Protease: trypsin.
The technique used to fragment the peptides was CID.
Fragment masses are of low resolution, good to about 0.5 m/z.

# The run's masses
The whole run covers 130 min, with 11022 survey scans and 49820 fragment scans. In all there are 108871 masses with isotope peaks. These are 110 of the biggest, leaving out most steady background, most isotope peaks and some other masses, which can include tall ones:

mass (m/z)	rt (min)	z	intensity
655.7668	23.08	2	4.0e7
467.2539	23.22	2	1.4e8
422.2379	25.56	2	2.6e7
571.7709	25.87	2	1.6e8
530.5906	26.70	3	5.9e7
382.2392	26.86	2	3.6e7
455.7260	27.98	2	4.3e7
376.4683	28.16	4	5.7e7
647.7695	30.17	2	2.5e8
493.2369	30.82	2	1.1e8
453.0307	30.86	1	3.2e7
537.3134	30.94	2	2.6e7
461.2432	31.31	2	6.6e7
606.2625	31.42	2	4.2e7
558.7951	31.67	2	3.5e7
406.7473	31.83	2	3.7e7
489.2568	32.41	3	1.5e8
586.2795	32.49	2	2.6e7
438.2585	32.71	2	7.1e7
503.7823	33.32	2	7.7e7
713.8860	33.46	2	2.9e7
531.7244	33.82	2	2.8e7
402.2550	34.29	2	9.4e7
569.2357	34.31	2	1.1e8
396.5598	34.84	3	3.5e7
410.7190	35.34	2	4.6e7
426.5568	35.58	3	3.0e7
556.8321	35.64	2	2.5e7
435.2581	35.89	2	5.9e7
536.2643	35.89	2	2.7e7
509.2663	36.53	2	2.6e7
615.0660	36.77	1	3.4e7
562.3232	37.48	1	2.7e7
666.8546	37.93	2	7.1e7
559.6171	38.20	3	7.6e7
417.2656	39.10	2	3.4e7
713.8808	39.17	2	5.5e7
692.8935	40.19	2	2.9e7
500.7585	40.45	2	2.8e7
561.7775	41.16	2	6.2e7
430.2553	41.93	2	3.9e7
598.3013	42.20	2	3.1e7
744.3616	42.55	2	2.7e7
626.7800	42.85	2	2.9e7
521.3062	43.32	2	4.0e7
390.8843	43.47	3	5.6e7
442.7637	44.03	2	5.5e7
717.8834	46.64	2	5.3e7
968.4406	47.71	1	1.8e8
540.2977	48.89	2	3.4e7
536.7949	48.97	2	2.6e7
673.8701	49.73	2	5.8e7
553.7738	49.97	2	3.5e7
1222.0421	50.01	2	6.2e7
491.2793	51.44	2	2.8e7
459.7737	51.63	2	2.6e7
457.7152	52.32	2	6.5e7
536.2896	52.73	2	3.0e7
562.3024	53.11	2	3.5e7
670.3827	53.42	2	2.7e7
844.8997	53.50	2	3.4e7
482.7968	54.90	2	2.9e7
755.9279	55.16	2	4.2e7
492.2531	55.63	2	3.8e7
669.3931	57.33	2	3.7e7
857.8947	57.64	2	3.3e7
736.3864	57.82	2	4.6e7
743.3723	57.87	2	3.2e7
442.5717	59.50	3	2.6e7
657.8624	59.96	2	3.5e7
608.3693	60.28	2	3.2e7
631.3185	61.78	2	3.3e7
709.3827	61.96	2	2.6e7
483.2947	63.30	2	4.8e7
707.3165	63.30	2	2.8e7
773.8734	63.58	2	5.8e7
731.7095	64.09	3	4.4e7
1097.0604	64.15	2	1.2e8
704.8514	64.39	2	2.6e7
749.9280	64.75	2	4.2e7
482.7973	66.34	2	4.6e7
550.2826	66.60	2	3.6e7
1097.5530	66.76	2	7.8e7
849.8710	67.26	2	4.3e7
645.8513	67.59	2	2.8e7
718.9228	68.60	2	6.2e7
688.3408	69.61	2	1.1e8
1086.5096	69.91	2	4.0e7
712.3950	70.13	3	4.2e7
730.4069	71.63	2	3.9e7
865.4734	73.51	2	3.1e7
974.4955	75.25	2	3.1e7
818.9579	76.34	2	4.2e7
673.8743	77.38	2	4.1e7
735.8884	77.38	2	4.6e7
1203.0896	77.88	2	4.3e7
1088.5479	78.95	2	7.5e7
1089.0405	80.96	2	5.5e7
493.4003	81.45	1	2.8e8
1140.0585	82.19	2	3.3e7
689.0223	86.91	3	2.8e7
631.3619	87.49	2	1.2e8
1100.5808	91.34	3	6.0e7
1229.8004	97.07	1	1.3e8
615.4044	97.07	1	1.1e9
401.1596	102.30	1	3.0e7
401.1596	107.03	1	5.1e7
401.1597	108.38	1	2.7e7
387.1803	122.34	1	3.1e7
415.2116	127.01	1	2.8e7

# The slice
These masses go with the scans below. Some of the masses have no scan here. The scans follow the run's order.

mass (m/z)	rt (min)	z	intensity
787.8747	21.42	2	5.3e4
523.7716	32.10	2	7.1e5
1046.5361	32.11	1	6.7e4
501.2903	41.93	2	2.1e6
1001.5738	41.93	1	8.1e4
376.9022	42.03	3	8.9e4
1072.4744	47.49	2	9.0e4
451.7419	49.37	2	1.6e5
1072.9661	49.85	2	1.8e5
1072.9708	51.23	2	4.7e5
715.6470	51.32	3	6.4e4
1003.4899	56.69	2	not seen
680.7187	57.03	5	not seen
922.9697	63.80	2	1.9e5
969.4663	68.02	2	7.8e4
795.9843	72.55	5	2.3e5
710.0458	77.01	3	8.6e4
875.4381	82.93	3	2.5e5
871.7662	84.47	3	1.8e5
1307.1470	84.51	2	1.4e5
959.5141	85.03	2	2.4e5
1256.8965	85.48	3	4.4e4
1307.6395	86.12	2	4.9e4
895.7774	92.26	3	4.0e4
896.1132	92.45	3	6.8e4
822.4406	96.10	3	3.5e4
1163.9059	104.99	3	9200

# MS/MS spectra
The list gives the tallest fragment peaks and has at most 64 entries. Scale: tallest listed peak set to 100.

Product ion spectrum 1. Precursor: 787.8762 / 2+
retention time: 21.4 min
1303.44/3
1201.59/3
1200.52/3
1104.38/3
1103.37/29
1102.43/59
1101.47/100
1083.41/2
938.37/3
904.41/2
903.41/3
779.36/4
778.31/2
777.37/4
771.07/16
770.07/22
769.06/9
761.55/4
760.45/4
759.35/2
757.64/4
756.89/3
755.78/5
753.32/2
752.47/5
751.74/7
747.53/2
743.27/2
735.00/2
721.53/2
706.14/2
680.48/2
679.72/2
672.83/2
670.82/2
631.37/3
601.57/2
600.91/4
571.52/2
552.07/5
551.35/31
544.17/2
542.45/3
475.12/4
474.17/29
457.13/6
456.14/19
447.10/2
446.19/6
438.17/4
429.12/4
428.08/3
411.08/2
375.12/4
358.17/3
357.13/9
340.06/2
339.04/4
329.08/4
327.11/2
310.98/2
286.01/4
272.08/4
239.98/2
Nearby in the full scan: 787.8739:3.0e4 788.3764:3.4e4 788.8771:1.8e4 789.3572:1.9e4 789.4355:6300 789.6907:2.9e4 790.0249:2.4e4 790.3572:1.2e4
Marked peaks: y2 at 272.08, y6 at 544.17, y7 at 631.37, y8 at 759.35, y10 at 903.41, y12 at 1101.47, y12 2+ at 551.35, y13 at 1200.52, y13 2+ at 600.91, b4 at 375.12, b5 at 474.17, b15 at 1303.44, b3-H2O at 286.01, b4-H2O at 357.13, b5-H2O at 456.14, a5 at 446.19, b5 13C at 475.12, y12 13C at 1102.43, y13 13C at 1201.59
Candidate: ESSAVPTGSQSSGGAPR, probability 0.99

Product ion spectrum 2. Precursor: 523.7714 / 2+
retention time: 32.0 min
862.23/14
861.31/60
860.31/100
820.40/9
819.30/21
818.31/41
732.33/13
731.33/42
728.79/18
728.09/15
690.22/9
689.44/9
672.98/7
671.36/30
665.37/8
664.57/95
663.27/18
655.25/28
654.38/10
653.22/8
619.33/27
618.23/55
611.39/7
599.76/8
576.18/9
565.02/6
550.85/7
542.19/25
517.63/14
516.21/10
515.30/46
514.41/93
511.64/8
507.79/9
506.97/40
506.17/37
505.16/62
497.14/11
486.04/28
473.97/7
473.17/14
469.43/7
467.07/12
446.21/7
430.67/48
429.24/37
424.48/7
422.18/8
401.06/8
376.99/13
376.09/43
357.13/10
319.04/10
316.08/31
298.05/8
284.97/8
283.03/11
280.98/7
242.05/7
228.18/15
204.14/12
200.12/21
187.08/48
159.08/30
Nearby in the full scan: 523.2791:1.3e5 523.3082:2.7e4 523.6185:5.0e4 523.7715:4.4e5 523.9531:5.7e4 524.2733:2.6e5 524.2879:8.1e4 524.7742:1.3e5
Marked peaks: y2 at 204.14, y3 at 319.04, y4 at 376.09, y5 at 505.16, y6 at 618.23, y7 at 731.33, y8 at 860.31, y8 2+ at 430.67, b2 at 187.08, b3 at 316.08, b4 at 429.24, b5 at 542.19, b6 at 671.36, b3-H2O at 298.05, b6-H2O at 653.22, a2 at 159.08, p-H2O 2+ at 514.41, y4 13C at 376.99, y6 13C at 619.33, y7 13C at 732.33, y8 13C at 861.31
Candidate: SVEILEGDGK, probability 0.99

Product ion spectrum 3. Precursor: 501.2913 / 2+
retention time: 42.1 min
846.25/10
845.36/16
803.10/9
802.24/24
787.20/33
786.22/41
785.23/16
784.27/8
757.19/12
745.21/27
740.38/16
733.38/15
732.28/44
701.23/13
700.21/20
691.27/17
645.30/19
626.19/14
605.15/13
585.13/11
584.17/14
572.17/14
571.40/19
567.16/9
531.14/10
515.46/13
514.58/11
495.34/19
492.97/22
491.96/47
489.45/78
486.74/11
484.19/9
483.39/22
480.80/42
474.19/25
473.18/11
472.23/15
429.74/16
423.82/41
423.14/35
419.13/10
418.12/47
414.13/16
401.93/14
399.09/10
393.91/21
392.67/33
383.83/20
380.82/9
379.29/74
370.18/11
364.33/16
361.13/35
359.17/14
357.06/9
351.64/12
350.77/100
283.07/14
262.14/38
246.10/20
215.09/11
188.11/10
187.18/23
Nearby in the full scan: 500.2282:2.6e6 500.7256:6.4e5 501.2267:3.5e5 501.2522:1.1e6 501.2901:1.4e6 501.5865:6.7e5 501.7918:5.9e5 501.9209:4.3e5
Marked peaks: y2 at 262.14, y3 at 361.13, y4 at 418.12, y5 at 531.14, y6 at 645.30, y7 at 732.28, y8 at 845.36, y8 2+ at 423.14, b4 at 357.06, b6 at 584.17, b8 at 740.38, b6-NH3 at 567.16, p-H2O 2+ at 491.96, y4 13C at 419.13, y7 13C at 733.38, y8 13C at 846.25
Candidate: GVLSNIGVSR, probability 0.99

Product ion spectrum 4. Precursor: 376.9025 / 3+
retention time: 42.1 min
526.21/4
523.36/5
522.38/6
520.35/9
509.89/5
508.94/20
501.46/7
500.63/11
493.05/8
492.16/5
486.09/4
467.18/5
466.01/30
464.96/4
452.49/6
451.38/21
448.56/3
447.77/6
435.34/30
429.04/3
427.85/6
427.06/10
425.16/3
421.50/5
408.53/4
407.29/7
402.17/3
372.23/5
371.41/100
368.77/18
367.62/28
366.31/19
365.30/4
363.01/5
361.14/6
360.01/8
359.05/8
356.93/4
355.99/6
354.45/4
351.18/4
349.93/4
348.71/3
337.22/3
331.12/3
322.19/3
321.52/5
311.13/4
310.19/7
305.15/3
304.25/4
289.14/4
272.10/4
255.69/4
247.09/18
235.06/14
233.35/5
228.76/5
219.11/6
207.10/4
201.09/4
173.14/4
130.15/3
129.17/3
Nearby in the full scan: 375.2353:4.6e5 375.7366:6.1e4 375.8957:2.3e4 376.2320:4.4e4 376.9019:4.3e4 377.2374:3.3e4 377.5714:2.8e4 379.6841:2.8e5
Marked peaks: y3 at 407.29, y4 at 520.35, y8 2+ at 500.63, b7 2+ at 435.34
Candidate: KFPHVIFLK, probability 0.98

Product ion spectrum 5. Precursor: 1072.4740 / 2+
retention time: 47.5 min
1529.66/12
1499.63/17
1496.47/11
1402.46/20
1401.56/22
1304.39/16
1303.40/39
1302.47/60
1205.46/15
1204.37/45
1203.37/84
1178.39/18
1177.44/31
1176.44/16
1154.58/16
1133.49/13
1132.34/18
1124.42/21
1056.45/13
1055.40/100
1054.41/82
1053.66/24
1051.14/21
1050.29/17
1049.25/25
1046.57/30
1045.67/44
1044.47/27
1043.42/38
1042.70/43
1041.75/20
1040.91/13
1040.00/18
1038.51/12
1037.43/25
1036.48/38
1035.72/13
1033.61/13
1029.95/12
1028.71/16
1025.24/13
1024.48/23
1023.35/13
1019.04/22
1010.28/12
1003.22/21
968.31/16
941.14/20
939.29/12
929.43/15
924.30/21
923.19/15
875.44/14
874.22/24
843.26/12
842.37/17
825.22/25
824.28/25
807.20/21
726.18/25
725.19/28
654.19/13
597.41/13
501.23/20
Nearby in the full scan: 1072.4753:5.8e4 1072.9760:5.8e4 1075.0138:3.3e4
Marked peaks: y4 at 501.23, y7 at 874.22, y8 at 1003.22, y9 at 1132.34, y10 at 1203.37, y11 at 1302.47, y12 at 1401.56, y14 at 1529.66, b9 at 842.37, b10 at 941.14, b7-H2O at 654.19, b8-H2O at 725.19, b9-H2O at 824.28, b9-NH3 at 825.22, b10-H2O at 923.19, b10-NH3 at 924.30, b12-NH3 at 1124.42, y9 13C at 1133.49, y10 13C at 1204.37, y11 13C at 1303.40, y12 13C at 1402.46
Candidate: EGQENGGAVVAEEEEDWPAK, probability 0.90

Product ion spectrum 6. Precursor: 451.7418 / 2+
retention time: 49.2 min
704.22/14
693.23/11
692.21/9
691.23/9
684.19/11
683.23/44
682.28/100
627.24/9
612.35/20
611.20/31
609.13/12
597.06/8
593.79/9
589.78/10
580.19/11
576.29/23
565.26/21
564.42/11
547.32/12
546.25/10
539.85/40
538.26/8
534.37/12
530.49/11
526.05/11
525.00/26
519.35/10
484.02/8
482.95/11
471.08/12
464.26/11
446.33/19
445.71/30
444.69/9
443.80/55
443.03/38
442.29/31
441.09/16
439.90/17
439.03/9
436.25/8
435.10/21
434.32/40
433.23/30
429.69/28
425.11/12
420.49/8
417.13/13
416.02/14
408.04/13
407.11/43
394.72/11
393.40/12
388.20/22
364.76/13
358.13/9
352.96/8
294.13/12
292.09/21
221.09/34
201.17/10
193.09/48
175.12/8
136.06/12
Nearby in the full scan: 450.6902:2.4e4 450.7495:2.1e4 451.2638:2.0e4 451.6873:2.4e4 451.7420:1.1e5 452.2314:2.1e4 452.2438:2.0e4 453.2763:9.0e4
Marked peaks: y2 at 294.13, y4 at 464.26, y5 at 611.20, y6 at 682.28, b2 at 221.09, b3 at 292.09, b4 at 439.03, b5 at 538.26, b6 at 609.13, a2 at 193.09, p-H2O 2+ at 443.03, imm. Y at 136.06, y6 13C at 683.23
Candidate: GYAFVAFK, probability 0.65 or something else, probability 0.35

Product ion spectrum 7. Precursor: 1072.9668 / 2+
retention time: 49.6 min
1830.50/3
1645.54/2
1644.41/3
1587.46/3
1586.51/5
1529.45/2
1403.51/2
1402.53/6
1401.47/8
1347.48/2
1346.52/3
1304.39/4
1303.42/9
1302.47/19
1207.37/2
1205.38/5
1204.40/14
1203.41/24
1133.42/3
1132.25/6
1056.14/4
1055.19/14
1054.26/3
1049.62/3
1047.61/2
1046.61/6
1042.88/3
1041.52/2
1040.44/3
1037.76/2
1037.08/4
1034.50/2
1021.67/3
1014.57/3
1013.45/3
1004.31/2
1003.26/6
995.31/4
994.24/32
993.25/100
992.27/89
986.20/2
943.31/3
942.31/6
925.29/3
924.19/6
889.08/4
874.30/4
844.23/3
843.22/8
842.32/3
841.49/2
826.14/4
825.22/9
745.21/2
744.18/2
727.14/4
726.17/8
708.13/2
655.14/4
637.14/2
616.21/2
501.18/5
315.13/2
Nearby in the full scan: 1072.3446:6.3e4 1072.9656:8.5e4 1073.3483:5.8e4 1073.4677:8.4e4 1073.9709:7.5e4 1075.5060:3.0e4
Compared with scan 5, this peptide measures about 0.99 Da heavier. Shared peaks include scan 5's y4, y7, y8, y9, y10, y11 and y12.
Marked peaks: y3 at 315.13, y4 at 501.18, y5 at 616.21, y6 at 745.21, y7 at 874.30, y8 at 1003.26, y9 at 1132.25, y10 at 1203.41, y11 at 1302.47, y12 at 1401.47, b8 at 744.18, b9 at 843.22, b10 at 942.31, b11 at 1013.45, b16 at 1644.41, b7-H2O at 655.14, b8-H2O at 726.17, b9-H2O at 825.22, b9 13C at 844.23, b10 13C at 943.31, y8 13C at 1004.31, y9 13C at 1133.42, y10 13C at 1204.40, y11 13C at 1303.42, y12 13C at 1402.53, b16 13C at 1645.54
Candidate: EGQEN[Deamidated]GGAVVAEEEEDWPAK, probability 0.70 or EGQ[Deamidated]ENGGAVVAEEEEDWPAK, probability 0.15
Positional isomers that this scan does not fully resolve.

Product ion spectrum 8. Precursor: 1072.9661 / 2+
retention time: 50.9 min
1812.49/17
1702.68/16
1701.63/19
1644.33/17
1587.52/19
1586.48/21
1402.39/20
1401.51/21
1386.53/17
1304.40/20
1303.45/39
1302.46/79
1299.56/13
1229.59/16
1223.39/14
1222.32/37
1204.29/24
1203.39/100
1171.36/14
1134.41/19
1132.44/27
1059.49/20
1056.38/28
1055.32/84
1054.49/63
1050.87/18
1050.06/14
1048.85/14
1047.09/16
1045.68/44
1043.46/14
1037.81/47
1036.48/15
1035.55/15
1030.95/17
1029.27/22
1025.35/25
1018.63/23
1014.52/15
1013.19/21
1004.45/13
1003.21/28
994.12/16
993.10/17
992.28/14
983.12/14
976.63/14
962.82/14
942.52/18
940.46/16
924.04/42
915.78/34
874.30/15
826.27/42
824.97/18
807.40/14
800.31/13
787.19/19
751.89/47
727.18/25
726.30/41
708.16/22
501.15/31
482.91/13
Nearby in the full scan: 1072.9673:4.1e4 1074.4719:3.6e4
Against scan 5, this peptide measures about 0.98 Da heavier. Recurring here: that scan's y4, y7, y8, y9, y10, y11 and y12.
Marked peaks: y4 at 501.15, y7 at 874.30, y8 at 1003.21, y9 at 1132.44, y10 at 1203.39, y11 at 1302.46, y12 at 1401.51, y15 at 1586.48, y16 at 1701.63, y17 2+ at 915.78, b11 at 1013.19, b8-H2O at 726.30, b9-NH3 at 826.27, y10 13C at 1204.29, y11 13C at 1303.45, y12 13C at 1402.39, y15 13C at 1587.52, y16 13C at 1702.68
Candidate: EGQEN[Deamidated]GGAVVAEEEEDWPAK, probability 0.85 or something else, probability 0.15

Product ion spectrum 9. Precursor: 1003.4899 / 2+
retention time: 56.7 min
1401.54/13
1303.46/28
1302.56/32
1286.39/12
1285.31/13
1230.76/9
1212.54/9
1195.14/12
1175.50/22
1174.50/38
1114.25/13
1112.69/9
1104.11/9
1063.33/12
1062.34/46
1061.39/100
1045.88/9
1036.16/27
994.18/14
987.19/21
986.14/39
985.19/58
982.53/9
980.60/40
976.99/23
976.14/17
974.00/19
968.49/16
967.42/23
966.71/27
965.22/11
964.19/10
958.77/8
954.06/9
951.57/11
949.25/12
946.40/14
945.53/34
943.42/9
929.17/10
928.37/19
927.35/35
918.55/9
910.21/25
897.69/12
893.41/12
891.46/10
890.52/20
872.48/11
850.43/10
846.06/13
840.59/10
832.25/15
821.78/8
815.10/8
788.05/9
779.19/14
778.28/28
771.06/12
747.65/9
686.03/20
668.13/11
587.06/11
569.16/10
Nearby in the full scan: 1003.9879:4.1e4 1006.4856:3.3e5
Marked peaks: none
Candidate: unassigned

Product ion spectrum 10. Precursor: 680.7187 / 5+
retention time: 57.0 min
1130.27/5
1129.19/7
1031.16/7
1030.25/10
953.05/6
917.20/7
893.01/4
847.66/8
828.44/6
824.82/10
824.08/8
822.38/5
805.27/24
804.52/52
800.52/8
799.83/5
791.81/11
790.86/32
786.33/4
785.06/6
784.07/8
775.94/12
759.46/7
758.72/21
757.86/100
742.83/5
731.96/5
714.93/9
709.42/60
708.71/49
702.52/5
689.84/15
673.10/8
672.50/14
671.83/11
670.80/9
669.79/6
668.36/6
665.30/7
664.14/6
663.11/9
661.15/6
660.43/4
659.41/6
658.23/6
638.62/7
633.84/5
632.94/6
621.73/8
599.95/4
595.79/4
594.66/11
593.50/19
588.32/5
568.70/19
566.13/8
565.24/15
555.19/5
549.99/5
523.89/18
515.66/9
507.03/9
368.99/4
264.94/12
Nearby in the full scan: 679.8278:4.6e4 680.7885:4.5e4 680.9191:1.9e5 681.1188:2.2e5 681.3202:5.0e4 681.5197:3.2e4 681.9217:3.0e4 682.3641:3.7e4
Marked peaks: none
Candidate: no peptide assigned

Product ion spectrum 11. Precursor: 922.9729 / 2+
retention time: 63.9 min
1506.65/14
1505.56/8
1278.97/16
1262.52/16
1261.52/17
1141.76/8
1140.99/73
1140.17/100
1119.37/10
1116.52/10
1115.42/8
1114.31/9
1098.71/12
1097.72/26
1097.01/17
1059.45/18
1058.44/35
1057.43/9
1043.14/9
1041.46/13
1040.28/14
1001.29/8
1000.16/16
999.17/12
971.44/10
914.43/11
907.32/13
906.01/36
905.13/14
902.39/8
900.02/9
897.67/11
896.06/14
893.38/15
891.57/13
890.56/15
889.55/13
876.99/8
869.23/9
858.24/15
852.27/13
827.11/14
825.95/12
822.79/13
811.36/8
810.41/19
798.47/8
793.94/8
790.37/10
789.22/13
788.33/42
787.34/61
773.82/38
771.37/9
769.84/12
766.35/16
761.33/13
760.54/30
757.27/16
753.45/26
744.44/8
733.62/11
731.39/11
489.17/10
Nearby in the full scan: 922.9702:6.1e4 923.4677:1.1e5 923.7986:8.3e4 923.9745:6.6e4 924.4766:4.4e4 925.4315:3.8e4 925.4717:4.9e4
Marked peaks: y8 at 787.34, y12 at 1057.43, y14 at 1261.52, b7 at 731.39, b10 at 902.39, b12 at 1058.44, b8-NH3 at 771.37, b12 13C at 1059.45, y14 13C at 1262.52
Candidate: GLDQGIFGGGGVPAMQVGGK, probability 0.90

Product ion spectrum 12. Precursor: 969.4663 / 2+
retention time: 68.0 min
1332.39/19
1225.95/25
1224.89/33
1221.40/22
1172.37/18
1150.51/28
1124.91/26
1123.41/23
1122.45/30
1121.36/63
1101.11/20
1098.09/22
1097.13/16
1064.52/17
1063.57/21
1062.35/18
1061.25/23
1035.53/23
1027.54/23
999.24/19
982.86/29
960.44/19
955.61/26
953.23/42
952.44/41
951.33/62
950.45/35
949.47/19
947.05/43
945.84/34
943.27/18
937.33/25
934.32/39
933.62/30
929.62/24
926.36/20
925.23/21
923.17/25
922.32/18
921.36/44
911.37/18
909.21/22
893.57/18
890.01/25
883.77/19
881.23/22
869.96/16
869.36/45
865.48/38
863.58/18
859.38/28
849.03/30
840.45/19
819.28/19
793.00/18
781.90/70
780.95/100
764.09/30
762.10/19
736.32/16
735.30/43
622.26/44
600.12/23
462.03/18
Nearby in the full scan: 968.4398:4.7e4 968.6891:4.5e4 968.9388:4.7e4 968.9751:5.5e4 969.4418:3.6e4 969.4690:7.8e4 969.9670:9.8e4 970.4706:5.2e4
Marked peaks: y4 at 462.03, y5 at 622.26, y6 at 735.30, y7 at 921.36, y9 at 1121.36, y16 2+ at 869.36, b7-NH3 at 600.12, p-H2O 2+ at 960.44, y6 13C at 736.32, y7 13C at 922.32, y9 13C at 1122.45
Candidate: SNAGTDATVSLWLC[Carbamidomethyl]SDIK, probability 0.90

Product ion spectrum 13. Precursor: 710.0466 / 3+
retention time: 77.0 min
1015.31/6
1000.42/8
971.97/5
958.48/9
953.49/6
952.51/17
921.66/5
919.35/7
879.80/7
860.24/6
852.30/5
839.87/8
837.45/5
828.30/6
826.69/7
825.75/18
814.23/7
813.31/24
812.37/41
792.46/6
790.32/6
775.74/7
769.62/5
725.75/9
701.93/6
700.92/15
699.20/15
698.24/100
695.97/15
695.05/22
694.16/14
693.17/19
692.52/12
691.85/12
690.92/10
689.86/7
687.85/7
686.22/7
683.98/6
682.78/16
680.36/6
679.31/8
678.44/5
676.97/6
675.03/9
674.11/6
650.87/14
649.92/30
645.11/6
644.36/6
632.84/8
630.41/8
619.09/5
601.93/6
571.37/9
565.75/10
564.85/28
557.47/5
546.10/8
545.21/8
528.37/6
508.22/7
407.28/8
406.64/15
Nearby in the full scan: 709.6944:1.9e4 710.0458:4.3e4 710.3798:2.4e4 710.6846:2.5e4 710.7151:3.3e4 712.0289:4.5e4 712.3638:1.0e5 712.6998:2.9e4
Marked peaks: y6 at 644.36, y8 at 812.37, y11 2+ at 557.47, b10 2+ at 564.85, b7-NH3 at 828.30, b12-H2O 2+ at 649.92, b13-H2O 2+ at 698.24, y8 13C at 813.31
Candidate: C[Carbamidomethyl]VWVGQN[Deamidated]GLLSTPAVSAVIR, probability 0.60 or C[Carbamidomethyl]VWVGQ[Deamidated]NGLLSTPAVSAVIR, probability 0.10 or something else, probability 0.30
Positional isomers that this scan does not fully resolve.

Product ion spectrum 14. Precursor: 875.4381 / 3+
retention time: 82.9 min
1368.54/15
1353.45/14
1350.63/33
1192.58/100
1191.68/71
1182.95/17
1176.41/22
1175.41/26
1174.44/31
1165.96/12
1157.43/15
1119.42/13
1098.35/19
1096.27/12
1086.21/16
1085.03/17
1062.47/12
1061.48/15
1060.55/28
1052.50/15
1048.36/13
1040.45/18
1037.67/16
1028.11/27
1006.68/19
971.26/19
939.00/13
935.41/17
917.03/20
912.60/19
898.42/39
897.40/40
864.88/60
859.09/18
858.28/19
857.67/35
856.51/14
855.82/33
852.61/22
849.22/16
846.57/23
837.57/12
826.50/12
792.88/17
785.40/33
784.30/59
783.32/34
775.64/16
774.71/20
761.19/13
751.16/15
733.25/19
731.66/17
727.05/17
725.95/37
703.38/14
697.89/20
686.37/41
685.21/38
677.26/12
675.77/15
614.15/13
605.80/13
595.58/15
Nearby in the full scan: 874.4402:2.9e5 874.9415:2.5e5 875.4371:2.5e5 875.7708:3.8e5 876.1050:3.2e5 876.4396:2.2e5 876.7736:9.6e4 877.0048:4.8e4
Marked peaks: y5 at 685.21, y6 at 784.30, y7 at 897.40, y8 at 1060.55, y9 at 1174.44, y13 2+ at 826.50, y20 2+ at 1191.68, b6 at 614.15, b13 2+ at 725.95, b14 2+ at 783.32, b15 2+ at 864.88, b18 2+ at 1028.11, b20 2+ at 1165.96, y6 13C at 785.40, y8 13C at 1061.48, y9 13C at 1175.41
Candidate: LEADGKPYVTDNFNYIVDLYFK, probability 0.99

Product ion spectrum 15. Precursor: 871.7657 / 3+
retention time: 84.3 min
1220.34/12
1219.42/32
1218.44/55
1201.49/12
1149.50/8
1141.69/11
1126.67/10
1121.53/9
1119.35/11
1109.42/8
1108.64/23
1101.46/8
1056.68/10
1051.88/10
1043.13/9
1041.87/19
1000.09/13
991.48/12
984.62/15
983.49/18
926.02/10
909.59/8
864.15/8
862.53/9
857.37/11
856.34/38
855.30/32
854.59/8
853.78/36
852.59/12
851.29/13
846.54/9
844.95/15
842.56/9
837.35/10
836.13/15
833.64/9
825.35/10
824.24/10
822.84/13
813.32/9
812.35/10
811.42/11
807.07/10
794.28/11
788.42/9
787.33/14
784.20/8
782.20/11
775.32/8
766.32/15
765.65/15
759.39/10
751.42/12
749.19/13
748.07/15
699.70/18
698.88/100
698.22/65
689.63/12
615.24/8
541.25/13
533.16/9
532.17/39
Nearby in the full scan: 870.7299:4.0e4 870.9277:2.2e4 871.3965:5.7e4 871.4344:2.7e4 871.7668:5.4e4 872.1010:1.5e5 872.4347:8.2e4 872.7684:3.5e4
Marked peaks: y5 at 532.17, y8 at 855.30, y9 at 983.49, y13 2+ at 698.88, y14 2+ at 748.07, y19 2+ at 1000.09, y20 2+ at 1056.68, y21 2+ at 1149.50, b5 at 615.24, b10 at 1119.35, b11 at 1218.44, b14 2+ at 766.32, b10-H2O at 1101.46, y5 13C at 533.16, b11 13C at 1219.42
Candidate: DAEWINDFGAVPESVQPLLSPNSK, probability 0.90

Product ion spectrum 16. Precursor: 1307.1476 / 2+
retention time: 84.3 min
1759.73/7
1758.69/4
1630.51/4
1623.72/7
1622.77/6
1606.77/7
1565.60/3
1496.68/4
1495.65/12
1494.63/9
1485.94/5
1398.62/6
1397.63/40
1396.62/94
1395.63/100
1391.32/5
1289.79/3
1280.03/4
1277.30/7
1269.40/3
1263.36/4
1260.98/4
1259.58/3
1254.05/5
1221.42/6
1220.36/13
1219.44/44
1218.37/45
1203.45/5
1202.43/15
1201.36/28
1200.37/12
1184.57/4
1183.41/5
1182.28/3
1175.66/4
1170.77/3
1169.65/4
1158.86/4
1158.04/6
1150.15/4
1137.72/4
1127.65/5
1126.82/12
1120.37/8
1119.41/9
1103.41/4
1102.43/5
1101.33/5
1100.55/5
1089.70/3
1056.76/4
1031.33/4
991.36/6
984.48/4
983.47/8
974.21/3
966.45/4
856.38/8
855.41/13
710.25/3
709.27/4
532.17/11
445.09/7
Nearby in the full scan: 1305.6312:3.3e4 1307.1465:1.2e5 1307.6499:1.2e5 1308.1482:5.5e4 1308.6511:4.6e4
The same neutral mass as scan 15, in a different charge state and at about the same time. The peaks in common include scan 15's b10, b11, y5, y8 and y9.
Marked peaks: y4 at 445.09, y5 at 532.17, y8 at 855.41, y9 at 983.47, y11 at 1169.65, y13 at 1395.63, y14 at 1494.63, y16 at 1622.77, b8 at 991.36, b10 at 1119.41, b11 at 1218.37, b15 at 1630.51, b16 at 1758.69, y9-NH3 at 966.45, b8-NH3 at 974.21, b9-NH3 at 1031.33, b10-NH3 at 1102.43, b11-H2O at 1200.37, b11-NH3 at 1201.36, y8 13C at 856.38, y9 13C at 984.48, b10-NH3 13C at 1103.41, b10 13C at 1120.37, y11 13C at 1170.77, b11-NH3 13C at 1202.43, y13 13C at 1396.62, y16 13C at 1623.72
Candidate: DAEWINDFGAVPESVQPLLSPNSK, probability 0.90

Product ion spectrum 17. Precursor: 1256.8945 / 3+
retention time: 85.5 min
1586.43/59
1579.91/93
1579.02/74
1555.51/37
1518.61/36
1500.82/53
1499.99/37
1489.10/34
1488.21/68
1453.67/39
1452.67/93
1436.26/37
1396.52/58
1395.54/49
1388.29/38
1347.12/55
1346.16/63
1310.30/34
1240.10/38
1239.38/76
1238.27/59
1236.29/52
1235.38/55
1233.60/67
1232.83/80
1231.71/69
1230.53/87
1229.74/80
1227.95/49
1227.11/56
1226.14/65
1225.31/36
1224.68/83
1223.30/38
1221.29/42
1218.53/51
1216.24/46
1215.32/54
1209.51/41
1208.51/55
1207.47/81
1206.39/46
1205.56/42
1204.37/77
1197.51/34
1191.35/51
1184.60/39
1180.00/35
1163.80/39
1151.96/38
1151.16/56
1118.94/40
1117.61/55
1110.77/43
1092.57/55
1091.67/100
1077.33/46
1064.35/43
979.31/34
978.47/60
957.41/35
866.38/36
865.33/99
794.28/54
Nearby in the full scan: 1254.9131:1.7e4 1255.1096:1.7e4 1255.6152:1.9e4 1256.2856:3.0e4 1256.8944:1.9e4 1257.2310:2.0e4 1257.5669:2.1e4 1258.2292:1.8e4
Marked peaks: none
Candidate: unidentified

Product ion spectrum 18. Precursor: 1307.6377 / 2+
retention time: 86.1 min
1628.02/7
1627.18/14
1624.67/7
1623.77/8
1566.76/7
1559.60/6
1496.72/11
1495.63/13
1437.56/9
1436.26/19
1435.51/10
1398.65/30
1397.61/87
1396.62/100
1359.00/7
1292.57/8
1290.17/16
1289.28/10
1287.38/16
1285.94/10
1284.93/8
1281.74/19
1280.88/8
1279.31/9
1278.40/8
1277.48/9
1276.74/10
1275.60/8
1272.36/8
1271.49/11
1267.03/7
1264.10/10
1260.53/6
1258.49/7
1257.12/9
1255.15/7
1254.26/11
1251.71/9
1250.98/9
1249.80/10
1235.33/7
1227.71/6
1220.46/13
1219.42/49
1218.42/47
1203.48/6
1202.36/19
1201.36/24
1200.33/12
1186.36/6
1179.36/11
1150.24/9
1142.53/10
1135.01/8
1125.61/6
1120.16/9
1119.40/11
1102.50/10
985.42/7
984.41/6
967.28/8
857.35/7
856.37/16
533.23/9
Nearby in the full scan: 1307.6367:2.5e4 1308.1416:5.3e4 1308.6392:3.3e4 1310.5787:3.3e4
Marked peaks: y5 at 533.23, y8 at 856.37, y9 at 984.41, y13 at 1396.62, y14 at 1495.63, y15 at 1566.76, y16 at 1623.77, y21 2+ at 1150.24, b10 at 1119.40, b11 at 1218.42, b10-NH3 at 1102.50, b11-NH3 at 1201.36, y8 13C at 857.35, b11-NH3 13C at 1202.36, y13 13C at 1397.61, y14 13C at 1496.72, y16 13C at 1624.67
Candidate: DAEWINDFGAVPESVQPLLSPN[Deamidated]SK, probability 0.85 or something else, probability 0.15

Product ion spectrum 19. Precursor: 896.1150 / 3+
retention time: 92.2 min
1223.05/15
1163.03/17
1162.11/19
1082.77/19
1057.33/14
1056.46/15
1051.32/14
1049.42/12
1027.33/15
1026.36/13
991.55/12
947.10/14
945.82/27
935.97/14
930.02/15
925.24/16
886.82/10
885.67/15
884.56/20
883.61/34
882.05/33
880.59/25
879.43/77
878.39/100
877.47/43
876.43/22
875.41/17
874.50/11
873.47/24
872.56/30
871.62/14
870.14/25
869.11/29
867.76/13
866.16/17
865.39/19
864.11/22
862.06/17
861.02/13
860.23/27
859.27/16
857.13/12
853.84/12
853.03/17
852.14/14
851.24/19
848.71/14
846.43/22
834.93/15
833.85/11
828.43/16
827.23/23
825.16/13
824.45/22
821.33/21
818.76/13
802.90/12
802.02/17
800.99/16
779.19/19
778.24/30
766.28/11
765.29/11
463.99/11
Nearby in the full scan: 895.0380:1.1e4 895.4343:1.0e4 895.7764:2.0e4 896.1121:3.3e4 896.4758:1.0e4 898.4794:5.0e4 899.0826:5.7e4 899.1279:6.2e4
Marked peaks: y7 at 778.24, y8 at 925.24, y9 at 1026.36, y17 2+ at 930.02, b22 2+ at 1162.11, y16-H2O 2+ at 877.47, y14 2+ or b15 2+ at 765.29, y7 13C at 779.19
Candidate: LGDSDLLISEITLGTMTFGEQTSEK at M+1, probability 0.60 or something else, probability 0.40

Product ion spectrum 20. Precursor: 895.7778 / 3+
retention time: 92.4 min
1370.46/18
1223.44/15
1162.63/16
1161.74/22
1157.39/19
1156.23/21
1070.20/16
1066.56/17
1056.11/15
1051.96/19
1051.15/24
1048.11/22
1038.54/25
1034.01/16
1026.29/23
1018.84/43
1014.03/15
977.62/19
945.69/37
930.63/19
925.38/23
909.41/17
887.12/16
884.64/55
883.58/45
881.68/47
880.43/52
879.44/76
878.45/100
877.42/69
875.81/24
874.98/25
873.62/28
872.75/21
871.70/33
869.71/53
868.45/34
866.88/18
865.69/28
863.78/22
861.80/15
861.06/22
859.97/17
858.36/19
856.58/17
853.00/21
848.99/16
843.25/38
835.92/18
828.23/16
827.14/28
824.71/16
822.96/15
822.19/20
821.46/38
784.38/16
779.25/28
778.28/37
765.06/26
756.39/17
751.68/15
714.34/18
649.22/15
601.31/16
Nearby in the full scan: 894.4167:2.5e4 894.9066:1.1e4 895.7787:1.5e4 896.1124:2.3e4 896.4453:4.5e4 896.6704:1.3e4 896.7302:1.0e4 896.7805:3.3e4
Marked peaks: y7 at 778.28, y8 at 925.38, y9 at 1026.29, b6 at 601.31, b8 at 827.14, b13 at 1370.46, b18-H2O 2+ at 945.69, b20-H2O 2+ at 1038.54, b7 or b14 2+ at 714.34, b15 2+ or y14 2+ at 765.06, b16-H2O 2+ or y15 2+ at 821.46, b8 13C at 828.23
Candidate: LGDSDLLISEITLGTMTFGEQTSEK, probability 0.90

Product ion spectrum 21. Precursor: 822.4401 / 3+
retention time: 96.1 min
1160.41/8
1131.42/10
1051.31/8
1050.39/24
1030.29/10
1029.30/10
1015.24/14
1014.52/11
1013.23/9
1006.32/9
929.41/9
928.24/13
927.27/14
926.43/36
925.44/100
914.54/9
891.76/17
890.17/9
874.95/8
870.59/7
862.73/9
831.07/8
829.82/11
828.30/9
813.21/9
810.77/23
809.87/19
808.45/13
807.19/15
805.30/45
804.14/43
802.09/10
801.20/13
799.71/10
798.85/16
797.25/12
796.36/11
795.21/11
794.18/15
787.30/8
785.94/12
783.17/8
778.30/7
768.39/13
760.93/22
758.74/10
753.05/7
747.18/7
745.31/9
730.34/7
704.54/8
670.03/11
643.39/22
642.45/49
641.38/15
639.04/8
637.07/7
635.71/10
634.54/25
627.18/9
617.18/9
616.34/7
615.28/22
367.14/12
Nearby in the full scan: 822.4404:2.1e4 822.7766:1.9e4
Marked peaks: y3 at 367.14, y15 2+ at 801.20, b7 at 768.39, b12 2+ at 634.54, b13 2+ at 670.03, b19 2+ at 1014.52, b20 2+ at 1050.39, b22 2+ at 1160.41, b14-H2O 2+ at 704.54
Candidate: IGLVQQEPALFAASIFDNIAYGK, probability 0.90

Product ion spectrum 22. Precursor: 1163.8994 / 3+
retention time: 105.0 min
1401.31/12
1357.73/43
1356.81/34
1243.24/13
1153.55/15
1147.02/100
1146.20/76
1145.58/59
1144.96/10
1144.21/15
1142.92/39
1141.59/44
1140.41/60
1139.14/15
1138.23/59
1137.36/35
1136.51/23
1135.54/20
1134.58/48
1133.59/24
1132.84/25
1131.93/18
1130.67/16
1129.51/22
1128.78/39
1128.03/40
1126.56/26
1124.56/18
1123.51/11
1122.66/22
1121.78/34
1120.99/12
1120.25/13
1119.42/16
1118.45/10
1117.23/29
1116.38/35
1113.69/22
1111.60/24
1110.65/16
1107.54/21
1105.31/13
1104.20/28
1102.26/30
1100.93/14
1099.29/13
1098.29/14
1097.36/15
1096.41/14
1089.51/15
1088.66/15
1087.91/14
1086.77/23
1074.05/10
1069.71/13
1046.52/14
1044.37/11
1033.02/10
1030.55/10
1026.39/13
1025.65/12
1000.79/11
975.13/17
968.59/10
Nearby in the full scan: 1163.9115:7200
Marked peaks: none
Candidate: unknown

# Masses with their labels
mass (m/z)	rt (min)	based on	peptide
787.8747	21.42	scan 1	ESSAVPTGSQSSGGAPR
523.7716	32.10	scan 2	SVEILEGDGK
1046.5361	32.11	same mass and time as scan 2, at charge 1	SVEILEGDGK
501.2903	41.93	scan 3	GVLSNIGVSR
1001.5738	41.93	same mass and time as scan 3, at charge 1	GVLSNIGVSR
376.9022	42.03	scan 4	KFPHVIFLK
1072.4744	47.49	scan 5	EGQENGGAVVAEEEEDWPAK
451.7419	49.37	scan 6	GYAFVAFK (uncertain)
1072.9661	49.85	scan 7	EGQEN[Deamidated]GGAVVAEEEEDWPAK (site uncertain)
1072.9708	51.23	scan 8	EGQEN[Deamidated]GGAVVAEEEEDWPAK
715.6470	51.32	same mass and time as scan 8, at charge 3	EGQEN[Deamidated]GGAVVAEEEEDWPAK
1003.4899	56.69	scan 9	unassigned
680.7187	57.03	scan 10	unassigned
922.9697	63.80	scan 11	GLDQGIFGGGGVPAMQVGGK
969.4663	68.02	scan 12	SNAGTDATVSLWLC[Carbamidomethyl]SDIK
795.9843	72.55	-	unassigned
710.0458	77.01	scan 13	C[Carbamidomethyl]VWVGQN[Deamidated]GLLSTPAVSAVIR (uncertain)
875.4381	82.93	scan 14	LEADGKPYVTDNFNYIVDLYFK
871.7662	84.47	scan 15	DAEWINDFGAVPESVQPLLSPNSK
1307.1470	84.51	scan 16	DAEWINDFGAVPESVQPLLSPNSK
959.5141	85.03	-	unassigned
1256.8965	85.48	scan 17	unassigned
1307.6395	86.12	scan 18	DAEWINDFGAVPESVQPLLSPN[Deamidated]SK
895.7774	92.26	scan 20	LGDSDLLISEITLGTMTFGEQTSEK
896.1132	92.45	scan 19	LGDSDLLISEITLGTMTFGEQTSEK at M+1 (uncertain)
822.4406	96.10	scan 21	IGLVQQEPALFAASIFDNIAYGK
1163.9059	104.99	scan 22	unassigned